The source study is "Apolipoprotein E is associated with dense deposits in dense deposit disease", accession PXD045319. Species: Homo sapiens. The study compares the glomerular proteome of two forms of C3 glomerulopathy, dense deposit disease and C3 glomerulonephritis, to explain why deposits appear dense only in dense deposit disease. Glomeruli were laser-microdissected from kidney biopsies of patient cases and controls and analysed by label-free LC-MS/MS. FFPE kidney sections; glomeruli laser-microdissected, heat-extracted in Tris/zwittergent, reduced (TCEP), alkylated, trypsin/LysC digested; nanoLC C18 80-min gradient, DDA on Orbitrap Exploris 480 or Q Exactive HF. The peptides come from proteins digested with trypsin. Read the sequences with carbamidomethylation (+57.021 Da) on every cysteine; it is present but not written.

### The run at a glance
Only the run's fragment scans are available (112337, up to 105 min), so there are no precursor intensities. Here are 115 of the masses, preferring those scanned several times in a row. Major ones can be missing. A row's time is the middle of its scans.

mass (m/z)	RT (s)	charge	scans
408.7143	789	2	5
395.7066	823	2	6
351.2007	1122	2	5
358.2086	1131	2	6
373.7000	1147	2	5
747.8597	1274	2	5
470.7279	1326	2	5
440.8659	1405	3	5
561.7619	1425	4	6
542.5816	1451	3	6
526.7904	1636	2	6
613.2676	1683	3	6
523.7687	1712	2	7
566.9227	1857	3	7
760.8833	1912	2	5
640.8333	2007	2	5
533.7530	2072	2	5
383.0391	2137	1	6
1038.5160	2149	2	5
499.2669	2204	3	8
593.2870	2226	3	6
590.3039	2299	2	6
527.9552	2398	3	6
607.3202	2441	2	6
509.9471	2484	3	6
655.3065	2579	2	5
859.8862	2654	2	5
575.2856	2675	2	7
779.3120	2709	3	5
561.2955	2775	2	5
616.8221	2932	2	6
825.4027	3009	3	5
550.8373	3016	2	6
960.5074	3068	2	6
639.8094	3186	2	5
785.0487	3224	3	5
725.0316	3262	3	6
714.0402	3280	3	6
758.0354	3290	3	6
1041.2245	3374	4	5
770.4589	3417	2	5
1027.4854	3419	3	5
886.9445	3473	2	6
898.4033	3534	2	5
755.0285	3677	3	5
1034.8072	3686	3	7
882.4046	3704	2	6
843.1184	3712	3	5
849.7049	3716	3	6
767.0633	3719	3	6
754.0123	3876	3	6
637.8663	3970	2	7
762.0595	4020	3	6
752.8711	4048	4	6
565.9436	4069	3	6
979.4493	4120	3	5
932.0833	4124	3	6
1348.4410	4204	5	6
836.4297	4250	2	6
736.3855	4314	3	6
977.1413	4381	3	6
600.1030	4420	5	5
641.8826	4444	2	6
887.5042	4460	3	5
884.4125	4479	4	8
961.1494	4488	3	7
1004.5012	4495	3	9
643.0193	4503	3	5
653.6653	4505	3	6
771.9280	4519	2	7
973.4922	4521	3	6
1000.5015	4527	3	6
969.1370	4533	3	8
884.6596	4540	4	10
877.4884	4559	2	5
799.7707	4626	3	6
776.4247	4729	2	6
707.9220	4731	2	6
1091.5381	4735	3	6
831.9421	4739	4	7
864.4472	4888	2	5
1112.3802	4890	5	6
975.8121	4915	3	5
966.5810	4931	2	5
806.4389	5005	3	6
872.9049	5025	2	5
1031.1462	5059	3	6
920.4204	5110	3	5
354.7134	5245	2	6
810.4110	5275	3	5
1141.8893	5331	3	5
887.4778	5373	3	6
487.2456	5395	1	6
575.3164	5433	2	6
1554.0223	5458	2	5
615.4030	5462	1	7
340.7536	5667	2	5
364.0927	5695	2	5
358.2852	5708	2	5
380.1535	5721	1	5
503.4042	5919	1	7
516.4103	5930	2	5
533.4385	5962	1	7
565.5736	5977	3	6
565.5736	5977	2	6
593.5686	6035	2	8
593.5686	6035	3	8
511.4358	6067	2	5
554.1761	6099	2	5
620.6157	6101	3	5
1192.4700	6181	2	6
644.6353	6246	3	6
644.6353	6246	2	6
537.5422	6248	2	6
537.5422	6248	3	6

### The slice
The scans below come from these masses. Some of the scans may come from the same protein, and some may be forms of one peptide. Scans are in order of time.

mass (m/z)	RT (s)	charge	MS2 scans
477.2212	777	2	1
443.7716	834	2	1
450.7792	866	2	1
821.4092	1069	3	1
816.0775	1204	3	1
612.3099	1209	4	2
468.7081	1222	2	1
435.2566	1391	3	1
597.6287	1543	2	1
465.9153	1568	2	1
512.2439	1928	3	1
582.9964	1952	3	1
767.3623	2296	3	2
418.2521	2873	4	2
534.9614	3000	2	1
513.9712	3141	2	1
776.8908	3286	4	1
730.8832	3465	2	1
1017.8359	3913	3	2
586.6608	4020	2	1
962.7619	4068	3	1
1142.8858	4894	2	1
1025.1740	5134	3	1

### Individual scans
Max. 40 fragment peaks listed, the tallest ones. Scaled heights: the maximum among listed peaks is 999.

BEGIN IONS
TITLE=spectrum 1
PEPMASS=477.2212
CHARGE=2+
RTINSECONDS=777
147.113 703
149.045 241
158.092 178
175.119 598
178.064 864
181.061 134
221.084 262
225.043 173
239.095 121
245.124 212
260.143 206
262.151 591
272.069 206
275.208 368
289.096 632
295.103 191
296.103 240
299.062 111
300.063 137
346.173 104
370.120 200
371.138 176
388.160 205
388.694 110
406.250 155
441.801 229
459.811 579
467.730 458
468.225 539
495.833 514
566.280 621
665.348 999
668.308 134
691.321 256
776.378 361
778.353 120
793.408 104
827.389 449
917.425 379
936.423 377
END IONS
Peak annotations: 147.113 is y1 +K, 275.208 is y2 +K, 406.250 is y3 +M, 566.280 is y4 +C, 665.348 is y5 +V, 793.408 is y6 +Q, 289.096 is b2 +CQ, 776.378 is y6-NH3, 388.694 is y6-NH3^2+, 272.069 is b2-NH3, 371.138 is b3-NH3
Hits:
- CQVCMKK (0.99)

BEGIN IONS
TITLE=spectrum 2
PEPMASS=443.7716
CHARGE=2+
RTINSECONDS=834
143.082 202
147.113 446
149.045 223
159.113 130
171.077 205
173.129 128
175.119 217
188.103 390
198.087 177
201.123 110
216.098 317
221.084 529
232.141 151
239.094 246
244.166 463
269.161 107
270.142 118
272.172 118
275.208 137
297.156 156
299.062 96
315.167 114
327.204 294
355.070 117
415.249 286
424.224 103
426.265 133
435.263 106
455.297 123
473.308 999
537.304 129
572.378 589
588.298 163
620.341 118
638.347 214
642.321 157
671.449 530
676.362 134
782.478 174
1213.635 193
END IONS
Peak annotations: 147.113 is y1 +K, 275.208 is y2 +K, 473.308 is y4 +PT, 572.378 is y5 +V, 671.449 is y6 +V, 216.098 is b2 +NT, 315.167 is b3 +V, 455.297 is y4-H2O, 198.087 is b2-H2O, 297.156 is b3-H2O, 188.103 is a2, 435.263 is prec-NH3^2+, 173.129 is internal TV-CO, 201.123 is internal TV, 327.204 is internal PTK
Hits:
- NTVVPTKK (0.99)

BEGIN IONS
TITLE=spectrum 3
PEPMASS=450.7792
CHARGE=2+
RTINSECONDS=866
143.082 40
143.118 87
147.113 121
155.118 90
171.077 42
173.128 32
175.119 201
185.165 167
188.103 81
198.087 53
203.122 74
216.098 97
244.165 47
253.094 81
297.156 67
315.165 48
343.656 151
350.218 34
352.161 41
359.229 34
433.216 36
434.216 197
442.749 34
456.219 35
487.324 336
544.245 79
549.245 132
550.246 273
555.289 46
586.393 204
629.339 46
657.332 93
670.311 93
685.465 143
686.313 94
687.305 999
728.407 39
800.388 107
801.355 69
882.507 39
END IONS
Relative to scan 2, the neutral mass is about 14.02 Da heavier. The peaks in common include that scan's b2, b3 and y1. Shifted by that mass: scan 2's y4 to 487.324, y5 to 586.393, y6 to 685.465.
Peak annotations: 147.113 is y1 +K, 487.324 is y4 +PTK(+14.02), 244.165 is y4^2+, 586.393 is y5 +V, 685.465 is y6 +V, 216.098 is b2 +NT, 315.165 is b3 +V, 198.087 is b2-H2O, 297.156 is b3-H2O, 188.103 is a2
Hits:
- NTVVPTK(+14.02)K (0.80)

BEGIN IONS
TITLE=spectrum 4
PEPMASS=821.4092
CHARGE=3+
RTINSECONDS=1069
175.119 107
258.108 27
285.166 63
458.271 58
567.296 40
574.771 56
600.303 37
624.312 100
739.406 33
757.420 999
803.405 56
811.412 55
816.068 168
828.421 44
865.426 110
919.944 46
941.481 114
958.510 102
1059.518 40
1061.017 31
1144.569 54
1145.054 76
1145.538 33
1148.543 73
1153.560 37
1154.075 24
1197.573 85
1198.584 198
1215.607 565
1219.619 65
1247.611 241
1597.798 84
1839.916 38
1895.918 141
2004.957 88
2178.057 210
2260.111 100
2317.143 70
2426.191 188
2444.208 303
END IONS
Peak annotations: 175.119 is y1 +R, 458.271 is y4 +P(+15.99)GL, 958.510 is y9, 1215.607 is y12 +P(+15.99)GS, 1597.798 is y16, 919.944 is y19^2+ +PSG, 1895.918 is y20 +G, 1061.017 is y22^2+ +PQ, 2178.057 is y23 +G, 285.166 is b3 +GAR, 567.296 is b6 +GPQ, 624.312 is b7 +G, 865.426 is b10 +PSG, 1148.543 is b13 +P(+15.99)P(+15.99)G, 574.771 is b13^2+, 1247.611 is b14 +V, 2004.957 is b22, 1059.518 is b23^2+ +P(+15.99), 1144.569 is b25^2+ +GL, 828.421 is y8-NH3, 941.481 is y9-NH3, 1198.584 is y12-NH3, 2317.143 is y24-NH3, 1219.619 is a14, 258.108 is internal SGP(+15.99)
Hits:
- GARGPQGPSGP(+15.99)P(+15.99)GVP(+15.99)GSP(+15.99)GSSRP(+15.99)GLR (0.40)

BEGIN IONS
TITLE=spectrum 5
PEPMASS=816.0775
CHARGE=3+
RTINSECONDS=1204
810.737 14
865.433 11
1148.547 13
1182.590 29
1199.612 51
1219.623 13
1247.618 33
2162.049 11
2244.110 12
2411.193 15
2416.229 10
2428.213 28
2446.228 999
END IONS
Peak annotations: 1199.612 is y12, 2162.049 is y23, 865.433 is b10, 1148.547 is b13 +P(+15.99)P(+15.99)G, 1247.618 is b14 +V, 1182.590 is y12-NH3, 1219.623 is a14, 2446.228 is prec
Hits:
- GARGPQGPSGP(+15.99)P(+15.99)GVP(+15.99)GSP(+15.99)GSSRPGLR (0.10)
- GARGPQGPSGP(+15.99)P(+15.99)GVP(+15.99)GSPGSSRP(+15.99)GLR (0.10)
- GARGPQGPSGP(+15.99)P(+15.99)GVPGSP(+15.99)GSSRP(+15.99)GLR (0.10)
Too few site-determining ions to place the modification firmly.

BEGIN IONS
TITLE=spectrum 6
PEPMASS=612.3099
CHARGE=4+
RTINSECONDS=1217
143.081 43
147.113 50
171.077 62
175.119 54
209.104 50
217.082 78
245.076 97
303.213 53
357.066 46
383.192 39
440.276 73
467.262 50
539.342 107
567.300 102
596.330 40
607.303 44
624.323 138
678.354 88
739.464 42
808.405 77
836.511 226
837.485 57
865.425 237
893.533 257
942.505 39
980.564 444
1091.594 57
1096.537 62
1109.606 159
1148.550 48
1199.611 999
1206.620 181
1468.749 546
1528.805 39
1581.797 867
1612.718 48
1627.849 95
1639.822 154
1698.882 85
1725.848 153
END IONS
Peak annotations: 175.119 is y1 +R, 942.505 is y9, 1199.611 is y12 +P(+15.99)GS, 678.354 is y14^2+ +GV, 1468.749 is y15 +P(+15.99), 1581.797 is y16 +P(+15.99), 1725.848 is y18 +SG, 567.300 is b6, 624.323 is b7 +G, 808.405 is b9 +PS, 865.425 is b10 +G, 1148.550 is b13 +P(+15.99)P(+15.99)G, 596.330 is a7, 143.081 is internal GP(+15.99)-CO, 171.077 is internal GP(+15.99), 383.192 is internal P(+15.99)P(+15.99)GV
Hits:
- GARGPQGPSGP(+15.99)P(+15.99)GVP(+15.99)GSP(+15.99)GSSRPGLR (0.15)
- GARGPQGPSGP(+15.99)P(+15.99)GVP(+15.99)GSPGSSRP(+15.99)GLR (0.15)
- GARGPQGPSGP(+15.99)P(+15.99)GVPGSP(+15.99)GSSRP(+15.99)GLR (0.10)
Too few site-determining ions to place the modification firmly.

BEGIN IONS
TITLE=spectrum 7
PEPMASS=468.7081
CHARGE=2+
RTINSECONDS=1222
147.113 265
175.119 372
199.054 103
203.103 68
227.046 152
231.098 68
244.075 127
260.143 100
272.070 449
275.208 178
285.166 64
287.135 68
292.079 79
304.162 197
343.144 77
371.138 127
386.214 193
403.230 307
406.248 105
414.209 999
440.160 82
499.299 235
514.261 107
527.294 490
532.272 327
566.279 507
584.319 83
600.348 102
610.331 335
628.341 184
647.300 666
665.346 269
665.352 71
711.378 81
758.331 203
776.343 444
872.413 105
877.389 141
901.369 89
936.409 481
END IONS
Compared with scan 1, the neutral mass is about 17.03 Da lighter. Recurring here: scan 1's y1, y2, y3, y4 and y5. Moved by the same mass: scan 1's b2 to 272.070.
Peak annotations: 147.113 is y1 +K, 275.208 is y2 +K, 406.248 is y3 +M, 566.279 is y4 +C, 665.346 is y5 +V, 272.070 is b2 +CQ(-17.03), 371.138 is b3 +V, 244.075 is a2, 343.144 is a3, 936.409 is prec
Hits:
- CQ(-17.03)VCMKK (0.90)

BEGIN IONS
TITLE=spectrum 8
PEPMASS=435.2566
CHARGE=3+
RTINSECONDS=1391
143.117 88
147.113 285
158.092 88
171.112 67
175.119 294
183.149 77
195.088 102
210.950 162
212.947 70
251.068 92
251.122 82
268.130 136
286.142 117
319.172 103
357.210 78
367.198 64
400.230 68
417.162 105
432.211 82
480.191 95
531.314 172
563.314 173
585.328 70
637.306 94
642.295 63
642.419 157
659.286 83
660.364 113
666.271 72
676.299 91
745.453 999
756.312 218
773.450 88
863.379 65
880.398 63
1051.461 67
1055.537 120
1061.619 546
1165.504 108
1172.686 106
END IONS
Peak annotations: 147.113 is y1 +K, 531.314 is y5, 563.314 is b4, 660.364 is b5 +P, 773.450 is b6 +I, 251.122 is a2, 745.453 is a6
Hits:
- MFRKPIPSTVK (0.90)

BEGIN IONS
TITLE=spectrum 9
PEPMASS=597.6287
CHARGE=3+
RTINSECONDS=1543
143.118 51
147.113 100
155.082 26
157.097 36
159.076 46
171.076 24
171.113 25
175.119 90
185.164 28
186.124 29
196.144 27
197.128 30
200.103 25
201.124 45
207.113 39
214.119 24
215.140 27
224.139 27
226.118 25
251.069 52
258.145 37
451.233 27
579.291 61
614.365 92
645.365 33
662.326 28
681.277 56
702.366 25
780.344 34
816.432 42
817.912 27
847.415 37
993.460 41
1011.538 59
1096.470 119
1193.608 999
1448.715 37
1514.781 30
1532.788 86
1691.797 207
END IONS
Peak annotations: 147.113 is y1 +K, 614.365 is y5, 1011.538 is y8 +YSF, 1691.797 is y14, 157.097 is b2 +VG, 681.277 is b6, 780.344 is b7 +V, 258.145 is a3
Hits:
- VGEEEHVYSFPNKQK (0.90)

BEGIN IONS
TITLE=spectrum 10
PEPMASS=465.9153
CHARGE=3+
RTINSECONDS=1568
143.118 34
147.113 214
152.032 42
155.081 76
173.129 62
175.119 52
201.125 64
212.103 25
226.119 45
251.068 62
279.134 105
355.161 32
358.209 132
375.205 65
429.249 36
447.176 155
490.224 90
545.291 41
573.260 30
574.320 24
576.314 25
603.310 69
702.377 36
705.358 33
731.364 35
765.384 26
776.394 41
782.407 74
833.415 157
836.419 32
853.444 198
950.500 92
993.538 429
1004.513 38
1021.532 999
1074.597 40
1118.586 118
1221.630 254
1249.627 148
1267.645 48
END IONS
Peak annotations: 147.113 is y1 +K, 375.205 is y3 +PM, 782.407 is b6, 853.444 is b7 +A, 950.500 is b8 +P, 1021.532 is b9 +A, 1118.586 is b10 +P, 1249.627 is b11 +M, 1221.630 is y11-H2O, 765.384 is b6-NH3, 836.419 is b7-NH3, 1004.513 is b9-NH3, 993.538 is a9
Hits:
- RGRPWEAPAPMK (0.99)

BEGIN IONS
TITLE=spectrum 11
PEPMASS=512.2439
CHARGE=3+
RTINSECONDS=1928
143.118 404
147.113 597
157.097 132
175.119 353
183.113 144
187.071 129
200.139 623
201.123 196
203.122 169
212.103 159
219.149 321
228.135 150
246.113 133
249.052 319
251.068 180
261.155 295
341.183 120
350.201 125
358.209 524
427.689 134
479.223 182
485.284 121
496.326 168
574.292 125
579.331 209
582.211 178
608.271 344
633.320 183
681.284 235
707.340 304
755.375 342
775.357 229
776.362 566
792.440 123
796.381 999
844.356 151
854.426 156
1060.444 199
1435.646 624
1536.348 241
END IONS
Against scan 9, the neutral mass is about 256.15 Da lighter. Shared peaks include scan 9's b2, b6 and y1. Shifted by that mass: scan 9's y5 to 358.209 (y3 here), y8 to 755.375 (y6 here), y14 to 1435.646 (y12 here).
Peak annotations: 147.113 is y1 +K, 261.155 is y2 +N, 358.209 is y3 +P, 755.375 is y6 +YSF, 1435.646 is y12, 479.223 is y12^3+, 157.097 is b2 +VG, 681.284 is b6, 341.183 is y3-NH3, 574.292 is y5-H2O
Hits:
- VGEEEHVYSFPNK (0.99)

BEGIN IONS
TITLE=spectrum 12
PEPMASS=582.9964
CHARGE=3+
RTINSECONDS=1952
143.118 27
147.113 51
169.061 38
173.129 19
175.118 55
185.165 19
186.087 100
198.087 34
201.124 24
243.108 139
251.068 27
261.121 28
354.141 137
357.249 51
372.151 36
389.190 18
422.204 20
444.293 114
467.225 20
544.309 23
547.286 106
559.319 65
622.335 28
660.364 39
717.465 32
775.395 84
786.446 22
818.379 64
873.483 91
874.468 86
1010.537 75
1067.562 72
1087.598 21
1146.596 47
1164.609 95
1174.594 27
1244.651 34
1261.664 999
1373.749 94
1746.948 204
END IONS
Peak annotations: 147.113 is y1 +K, 547.286 is y6, 660.364 is y7 +I, 775.395 is y8 +D, 874.468 is y9 +V, 1087.598 is b9, 544.309 is b9^2+, 1261.664 is y12-NH3, 186.087 is internal GQ, 243.108 is internal GGQ, 261.121 is internal PY
Hits:
- K(+14.02)TKPYIQVDIGGGQTK (0.35)

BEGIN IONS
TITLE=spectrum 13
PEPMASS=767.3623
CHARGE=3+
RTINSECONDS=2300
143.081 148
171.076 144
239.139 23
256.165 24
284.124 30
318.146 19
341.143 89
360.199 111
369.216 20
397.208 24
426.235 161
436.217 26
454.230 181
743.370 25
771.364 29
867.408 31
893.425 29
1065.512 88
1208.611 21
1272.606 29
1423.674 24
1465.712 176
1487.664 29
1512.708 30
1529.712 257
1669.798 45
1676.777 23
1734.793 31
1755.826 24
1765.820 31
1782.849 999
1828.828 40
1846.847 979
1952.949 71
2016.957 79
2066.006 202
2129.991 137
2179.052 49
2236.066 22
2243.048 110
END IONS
Peak annotations: 360.199 is y3 +QGR, 1272.606 is y12, 1529.712 is y15 +P(+15.99)GS, 1676.777 is y16 +F, 867.408 is y17^2+ +G, 1846.847 is y18 +P(+15.99), 2016.957 is y20 +GL, 2129.991 is y21 +P(+15.99), 1065.512 is y21^2+, 2243.048 is y22 +P(+15.99), 171.076 is b2 +GP(+15.99), 284.124 is b3 +P(+15.99), 341.143 is b4 +G, 454.230 is b5 +L, 771.364 is b8 +P(+15.99)GF, 1208.611 is y12-CH4SO, 1465.712 is y15-CH4SO, 1669.798 is y17-CH4SO, 1782.849 is y18-CH4SO, 1828.828 is y18-H2O, 1952.949 is y20-CH4SO, 2066.006 is y21-CH4SO, 2179.052 is y22-CH4SO, 436.217 is b5-H2O, 143.081 is a2, 426.235 is a5, 743.370 is a8, 318.146 is internal P(+15.99)GF, 397.208 is internal P(+15.99)P(+15.99)GL
Hits:
- GP(+15.99)P(+15.99)GLP(+15.99)GFP(+15.99)GSP(+15.99)GPM(+15.99)GIRGDQGR (0.25)
- GP(+15.99)P(+15.99)GLP(+15.99)GFP(+15.99)GSP(+15.99)GP(+15.99)MGIRGDQGR (0.10)
Too few site-determining ions to place the modification firmly.

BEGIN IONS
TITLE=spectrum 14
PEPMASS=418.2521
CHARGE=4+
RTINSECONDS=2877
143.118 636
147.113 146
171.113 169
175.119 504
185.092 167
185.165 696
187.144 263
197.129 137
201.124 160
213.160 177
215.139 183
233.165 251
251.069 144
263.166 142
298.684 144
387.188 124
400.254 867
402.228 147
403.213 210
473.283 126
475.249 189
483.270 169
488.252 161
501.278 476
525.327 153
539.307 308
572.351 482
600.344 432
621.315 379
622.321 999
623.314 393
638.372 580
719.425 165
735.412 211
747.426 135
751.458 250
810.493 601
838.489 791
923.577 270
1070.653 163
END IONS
Peak annotations: 175.119 is y1 +R, 525.327 is y4 +PPR, 263.166 is y4^2+, 298.684 is y5^2+ +A, 810.493 is y7 +TL, 923.577 is y8 +I, 1070.653 is y9 +F, 501.278 is b5, 600.344 is b6 +V, 483.270 is b5-H2O, 473.283 is a5, 572.351 is a6
Hits:
- RVASSVFITLAPPRR (0.99)

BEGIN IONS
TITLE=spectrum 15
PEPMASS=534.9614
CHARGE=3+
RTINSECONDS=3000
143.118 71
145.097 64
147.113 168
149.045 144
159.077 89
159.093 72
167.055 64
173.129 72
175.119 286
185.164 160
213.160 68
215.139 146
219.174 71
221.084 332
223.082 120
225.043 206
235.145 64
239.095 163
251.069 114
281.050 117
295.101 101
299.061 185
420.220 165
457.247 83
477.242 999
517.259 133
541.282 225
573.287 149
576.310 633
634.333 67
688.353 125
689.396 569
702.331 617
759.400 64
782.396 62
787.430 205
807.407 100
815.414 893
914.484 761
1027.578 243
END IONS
Peak annotations: 175.119 is y1 +R, 420.220 is y4 +GST, 477.242 is y5 +G, 576.310 is y6 +V, 689.396 is y7 +L, 573.287 is b5, 702.331 is b6 +E, 815.414 is b7 +I, 914.484 is b8 +V, 185.164 is internal IV-CO, 213.160 is internal IV
Hits:
- K(+14.02)SDIDEIVLVGGSTR (0.85)

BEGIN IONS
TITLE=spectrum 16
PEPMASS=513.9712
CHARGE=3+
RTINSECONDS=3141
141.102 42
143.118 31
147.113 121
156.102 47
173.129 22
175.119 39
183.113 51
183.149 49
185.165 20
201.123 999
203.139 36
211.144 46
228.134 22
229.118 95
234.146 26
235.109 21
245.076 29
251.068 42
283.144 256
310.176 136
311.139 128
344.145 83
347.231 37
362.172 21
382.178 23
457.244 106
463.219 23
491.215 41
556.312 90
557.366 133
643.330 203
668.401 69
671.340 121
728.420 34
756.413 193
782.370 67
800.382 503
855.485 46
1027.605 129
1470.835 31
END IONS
Peak annotations: 147.113 is y1 +K, 234.146 is y2 +S, 347.231 is y3 +I, 557.366 is y5 +PI, 643.330 is b5, 756.413 is b6 +I, 855.485 is b7 +V, 668.401 is y6-NH3, 728.420 is a6
Hits:
- K(+14.02)ELEEIVQPIISK (0.85)

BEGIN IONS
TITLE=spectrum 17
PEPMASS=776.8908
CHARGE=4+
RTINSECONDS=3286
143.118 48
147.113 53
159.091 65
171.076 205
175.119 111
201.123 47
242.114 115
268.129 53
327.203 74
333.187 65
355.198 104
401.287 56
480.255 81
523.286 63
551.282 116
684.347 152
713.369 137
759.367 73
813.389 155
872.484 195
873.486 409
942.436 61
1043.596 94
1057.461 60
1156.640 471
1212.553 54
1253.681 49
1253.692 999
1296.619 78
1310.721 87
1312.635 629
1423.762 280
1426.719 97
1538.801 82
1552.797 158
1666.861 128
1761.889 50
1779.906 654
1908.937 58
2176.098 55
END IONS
Peak annotations: 175.119 is y1 +R, 1312.635 is y13, 713.369 is y14^2+ +I, 1538.801 is y15 +I, 1666.861 is y17 +GA, 1779.906 is y18 +P(+15.99), 171.076 is b2 +GP(+15.99), 1212.553 is b13, 1761.889 is y18-H2O, 242.114 is internal P(+15.99)GA, 268.129 is internal P(+15.99)GP, 355.198 is internal LP(+15.99)GA, 551.282 is internal P(+15.99)GPP(+15.99)GL
Hits:
- GP(+15.99)TGIEGFP(+15.99)GPP(+15.99)GLP(+15.99)GAIIP(+15.99)GQTGNRGPP(+15.99)GSR (0.20)
- GPTGIEGFP(+15.99)GP(+15.99)P(+15.99)GLP(+15.99)GAIIP(+15.99)GQTGNRGPP(+15.99)GSR (0.15)
Too few site-determining ions to place the modification firmly.

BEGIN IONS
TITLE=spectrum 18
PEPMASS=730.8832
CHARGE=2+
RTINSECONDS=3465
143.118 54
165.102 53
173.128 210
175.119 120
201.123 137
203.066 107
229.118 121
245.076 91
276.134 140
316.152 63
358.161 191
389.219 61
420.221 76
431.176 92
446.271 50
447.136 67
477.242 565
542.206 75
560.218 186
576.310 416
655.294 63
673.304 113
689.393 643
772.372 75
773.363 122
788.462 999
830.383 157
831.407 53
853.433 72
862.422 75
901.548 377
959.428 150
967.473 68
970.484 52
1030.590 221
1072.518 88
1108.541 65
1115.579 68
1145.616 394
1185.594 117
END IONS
Compared with scan 15, the neutral mass is about 142.11 Da lighter. The peaks in common include scan 15's y1, y4, y5, y6 and y7. Moved by the same mass: scan 15's b5 to 431.176 (b4 here), b6 to 560.218 (b5 here), b7 to 673.304 (b6 here), b8 to 772.372 (b7 here).
Peak annotations: 175.119 is y1 +R, 420.221 is y4 +GST, 477.242 is y5 +G, 576.310 is y6 +V, 689.393 is y7 +L, 788.462 is y8 +V, 901.548 is y9 +I, 1030.590 is y10 +E, 1145.616 is y11 +D, 203.066 is b2 +SD, 316.152 is b3 +I, 431.176 is b4 +D, 560.218 is b5 +E, 673.304 is b6 +I, 772.372 is b7 +V, 1185.594 is b12, 542.206 is b5-H2O, 655.294 is b6-H2O, 201.123 is internal DI-CO, 229.118 is internal DI, 245.076 is internal DE, 358.161 is internal IDE
Hits:
- SDIDEIVLVGGSTR (0.99)

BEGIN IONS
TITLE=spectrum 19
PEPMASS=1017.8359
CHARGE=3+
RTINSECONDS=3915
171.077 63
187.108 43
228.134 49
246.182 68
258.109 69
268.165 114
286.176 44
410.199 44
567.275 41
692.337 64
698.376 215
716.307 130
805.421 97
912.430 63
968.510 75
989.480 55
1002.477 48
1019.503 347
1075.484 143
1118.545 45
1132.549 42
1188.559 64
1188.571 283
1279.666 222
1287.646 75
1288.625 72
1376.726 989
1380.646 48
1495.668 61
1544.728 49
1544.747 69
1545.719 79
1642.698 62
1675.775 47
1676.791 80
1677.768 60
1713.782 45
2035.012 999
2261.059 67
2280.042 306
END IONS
Peak annotations: 246.182 is y2 +KV, 1279.666 is y11, 1376.726 is y12 +P, 187.108 is b2 +VS, 716.307 is b7, 912.430 is b9 +PV, 1075.484 is b10 +Y, 1188.571 is b11 +I, 1287.646 is b12 +V, 1544.747 is b14 +QE, 1675.775 is b15 +M, 1676.791 is b15 M+1
Hits:
- VSGDYGHPVYIVQEMPPQSPANIYYKV (0.90)

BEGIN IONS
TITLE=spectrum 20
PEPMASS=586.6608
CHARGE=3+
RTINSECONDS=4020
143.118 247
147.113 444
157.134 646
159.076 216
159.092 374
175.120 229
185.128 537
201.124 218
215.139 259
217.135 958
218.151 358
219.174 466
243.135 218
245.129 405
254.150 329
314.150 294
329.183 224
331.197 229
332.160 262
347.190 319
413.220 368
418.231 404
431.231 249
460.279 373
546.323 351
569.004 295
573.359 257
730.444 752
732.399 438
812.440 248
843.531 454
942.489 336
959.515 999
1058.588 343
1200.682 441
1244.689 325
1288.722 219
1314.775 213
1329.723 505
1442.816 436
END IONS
Peak annotations: 147.113 is y1 +K, 331.197 is y3 +PS, 418.231 is y4 +S, 546.323 is y5 +K, 730.444 is y7 +AL, 843.531 is y8 +L, 1200.682 is y11 +EDL, 1329.723 is y12 +E, 1442.816 is y13 +L, 185.128 is b2 +LA, 157.134 is a2
Hits:
- LAMLEEDLLALKSPSK (0.99)

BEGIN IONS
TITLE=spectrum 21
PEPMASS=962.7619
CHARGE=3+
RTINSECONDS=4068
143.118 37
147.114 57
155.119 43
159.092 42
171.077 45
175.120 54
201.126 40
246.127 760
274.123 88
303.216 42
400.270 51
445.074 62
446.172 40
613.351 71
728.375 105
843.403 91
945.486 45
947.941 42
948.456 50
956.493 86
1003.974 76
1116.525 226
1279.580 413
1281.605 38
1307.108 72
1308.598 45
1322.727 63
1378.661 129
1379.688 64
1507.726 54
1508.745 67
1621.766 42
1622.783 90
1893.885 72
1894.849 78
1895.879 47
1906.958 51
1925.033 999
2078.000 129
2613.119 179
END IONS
Peak annotations: 147.114 is y1 +K, 303.216 is y2 +R, 613.351 is y4 +FY, 728.375 is y5 +D, 843.403 is y6 +D, 956.493 is y7 +L, 1116.525 is y8 +C, 1279.580 is y9 +Y, 1378.661 is y10 +V, 1507.726 is y11 +E, 1621.766 is y12 +N, 1893.885 is y15 +GSQ, 1003.974 is y16^2+ +L, 2078.000 is y17 +A, 2613.119 is y22, 1307.108 is y22^2+, 274.123 is b2 +CI, 446.172 is b4 +GD, 246.127 is a2
Hits:
- CIGDESFALGSQNEVYCLDDFYRK (0.99)

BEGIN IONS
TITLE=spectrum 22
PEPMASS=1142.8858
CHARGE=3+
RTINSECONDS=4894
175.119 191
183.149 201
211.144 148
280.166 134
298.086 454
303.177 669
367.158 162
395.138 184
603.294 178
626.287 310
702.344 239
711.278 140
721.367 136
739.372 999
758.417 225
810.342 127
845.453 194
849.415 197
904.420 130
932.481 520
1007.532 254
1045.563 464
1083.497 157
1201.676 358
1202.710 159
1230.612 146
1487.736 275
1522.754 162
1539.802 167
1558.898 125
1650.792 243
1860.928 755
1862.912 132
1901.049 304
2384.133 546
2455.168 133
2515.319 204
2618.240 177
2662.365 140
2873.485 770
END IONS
Peak annotations: 175.119 is y1 +R, 303.177 is y2 +Q, 603.294 is y5 +QGN(+0.98), 702.344 is y6 +V, 849.415 is y7 +F, 1487.736 is y13, 1650.792 is y14 +Y, 1860.928 is y16 +PL, 626.287 is b6, 739.372 is b7 +I, 1083.497 is b10 +PSC, 721.367 is b7-H2O
Hits:
- HSQTTAIPSCPEGTVPLYSGFSFLFVQGN(+0.98)QR (0.85)

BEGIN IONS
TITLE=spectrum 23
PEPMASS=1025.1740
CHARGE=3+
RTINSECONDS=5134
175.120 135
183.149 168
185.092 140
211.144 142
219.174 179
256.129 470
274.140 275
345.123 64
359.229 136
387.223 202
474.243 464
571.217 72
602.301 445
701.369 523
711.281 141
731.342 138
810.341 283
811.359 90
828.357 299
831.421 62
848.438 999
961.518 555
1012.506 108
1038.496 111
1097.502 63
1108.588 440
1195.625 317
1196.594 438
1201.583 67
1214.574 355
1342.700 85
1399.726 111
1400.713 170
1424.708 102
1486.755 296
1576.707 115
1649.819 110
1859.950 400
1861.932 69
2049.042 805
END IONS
Peak annotations: 175.120 is y1 +R, 474.243 is y4 +GNQ, 602.301 is y5 +Q, 701.369 is y6 +V, 848.438 is y7 +F, 961.518 is y8 +L, 1108.588 is y9 +F, 1195.625 is y10 +S, 1342.700 is y11 +F, 1399.726 is y12 +G, 1486.755 is y13 +S, 1649.819 is y14 +Y, 1859.950 is y16 +PL, 1400.713 is y25^2+, 274.140 is b3 +TTA, 387.223 is b4 +I, 731.342 is b7 +PSC, 1214.574 is b12, 1424.708 is b14 +PL, 831.421 is y7-NH3, 185.092 is b2-H2O, 256.129 is b3-H2O, 1097.502 is b11-H2O, 359.229 is a4, 183.149 is internal IP-CO, 211.144 is internal IP, 345.123 is internal PSC, 571.217 is internal PSCPE
Hits:
- TTAIPSCPEGTVPLYSGFSFLFVQGNQR (0.99)

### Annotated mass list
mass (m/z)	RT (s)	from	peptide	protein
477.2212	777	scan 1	CQVCMKK	COL4A3
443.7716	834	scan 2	NTVVPTKK	HSPA5
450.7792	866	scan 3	NTVVPTK(+14.02)K (uncertain)	HSPA5, if the peptide is right
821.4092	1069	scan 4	GARGPQGPSGP(+15.99)P(+15.99)GVP(+15.99)GSP(+15.99)GSSRP(+15.99)GLR (only a guess)	COL4A3, if the peptide is right
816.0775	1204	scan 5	GARGPQGPSGP(+15.99)P(+15.99)GVP(+15.99)GSP(+15.99)GSSRPGLR (only a guess)	COL4A3, if the peptide is right
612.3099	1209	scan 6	GARGPQGPSGP(+15.99)P(+15.99)GVP(+15.99)GSP(+15.99)GSSRPGLR (only a guess)	COL4A3, if the peptide is right
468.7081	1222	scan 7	CQ(-17.03)VCMKK	COL4A3
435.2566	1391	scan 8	MFRKPIPSTVK	COL4A3
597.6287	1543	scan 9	VGEEEHVYSFPNKQK	PXN
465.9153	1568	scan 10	RGRPWEAPAPMK	FBLIM1
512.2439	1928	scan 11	VGEEEHVYSFPNK	PXN
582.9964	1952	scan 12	K(+14.02)TKPYIQVDIGGGQTK (only a guess)	HSPA5, if the peptide is right
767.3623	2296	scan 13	GP(+15.99)P(+15.99)GLP(+15.99)GFP(+15.99)GSP(+15.99)GPM(+15.99)GIRGDQGR (only a guess)	COL4A3, if the peptide is right
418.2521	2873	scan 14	RVASSVFITLAPPRR	FBLIM1
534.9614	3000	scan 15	K(+14.02)SDIDEIVLVGGSTR	HSPA5
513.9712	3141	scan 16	K(+14.02)ELEEIVQPIISK	HSPA5
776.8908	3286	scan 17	GP(+15.99)TGIEGFP(+15.99)GPP(+15.99)GLP(+15.99)GAIIP(+15.99)GQTGNRGPP(+15.99)GSR (only a guess)	COL4A3, if the peptide is right
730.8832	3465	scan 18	SDIDEIVLVGGSTR	HSPA5
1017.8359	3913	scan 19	VSGDYGHPVYIVQEMPPQSPANIYYKV	EFNB1 (or a close relative)
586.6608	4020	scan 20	LAMLEEDLLALKSPSK	HIBCH
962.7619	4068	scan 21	CIGDESFALGSQNEVYCLDDFYRK	FBLIM1
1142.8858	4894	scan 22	HSQTTAIPSCPEGTVPLYSGFSFLFVQGN(+0.98)QR	COL4A3
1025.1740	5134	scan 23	TTAIPSCPEGTVPLYSGFSFLFVQGNQR	COL4A3

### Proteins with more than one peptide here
- Scans 1, 7, 8, 22 and 23: 4 peptides of Collagen alpha-3(IV) chain (COL4A3, Q01955). These scans cover residues 1451-1481, 1641-1651 and 1662-1668 of its 1670 residues. Scans 4, 5, 6, 13 and 17 may belong here too.
- Scans 2, 15, 16 and 18: 4 peptides of Endoplasmic reticulum chaperone BiP (HSPA5, P11021). These scans cover residues 353-367, 440-447 and 621-633 of its 654 residues. Scans 3 and 12 may belong here too.
- Scans 9 and 11: 2 peptides of Paxillin (PXN, P49023). These scans cover residues 111-125 of its 591 residues.
- Scans 10, 14 and 21: 3 peptides of Filamin-binding LIM protein 1 (FBLIM1, Q8WUP2). These scans cover residues 8-22, 39-50 and 275-298 of its 373 residues.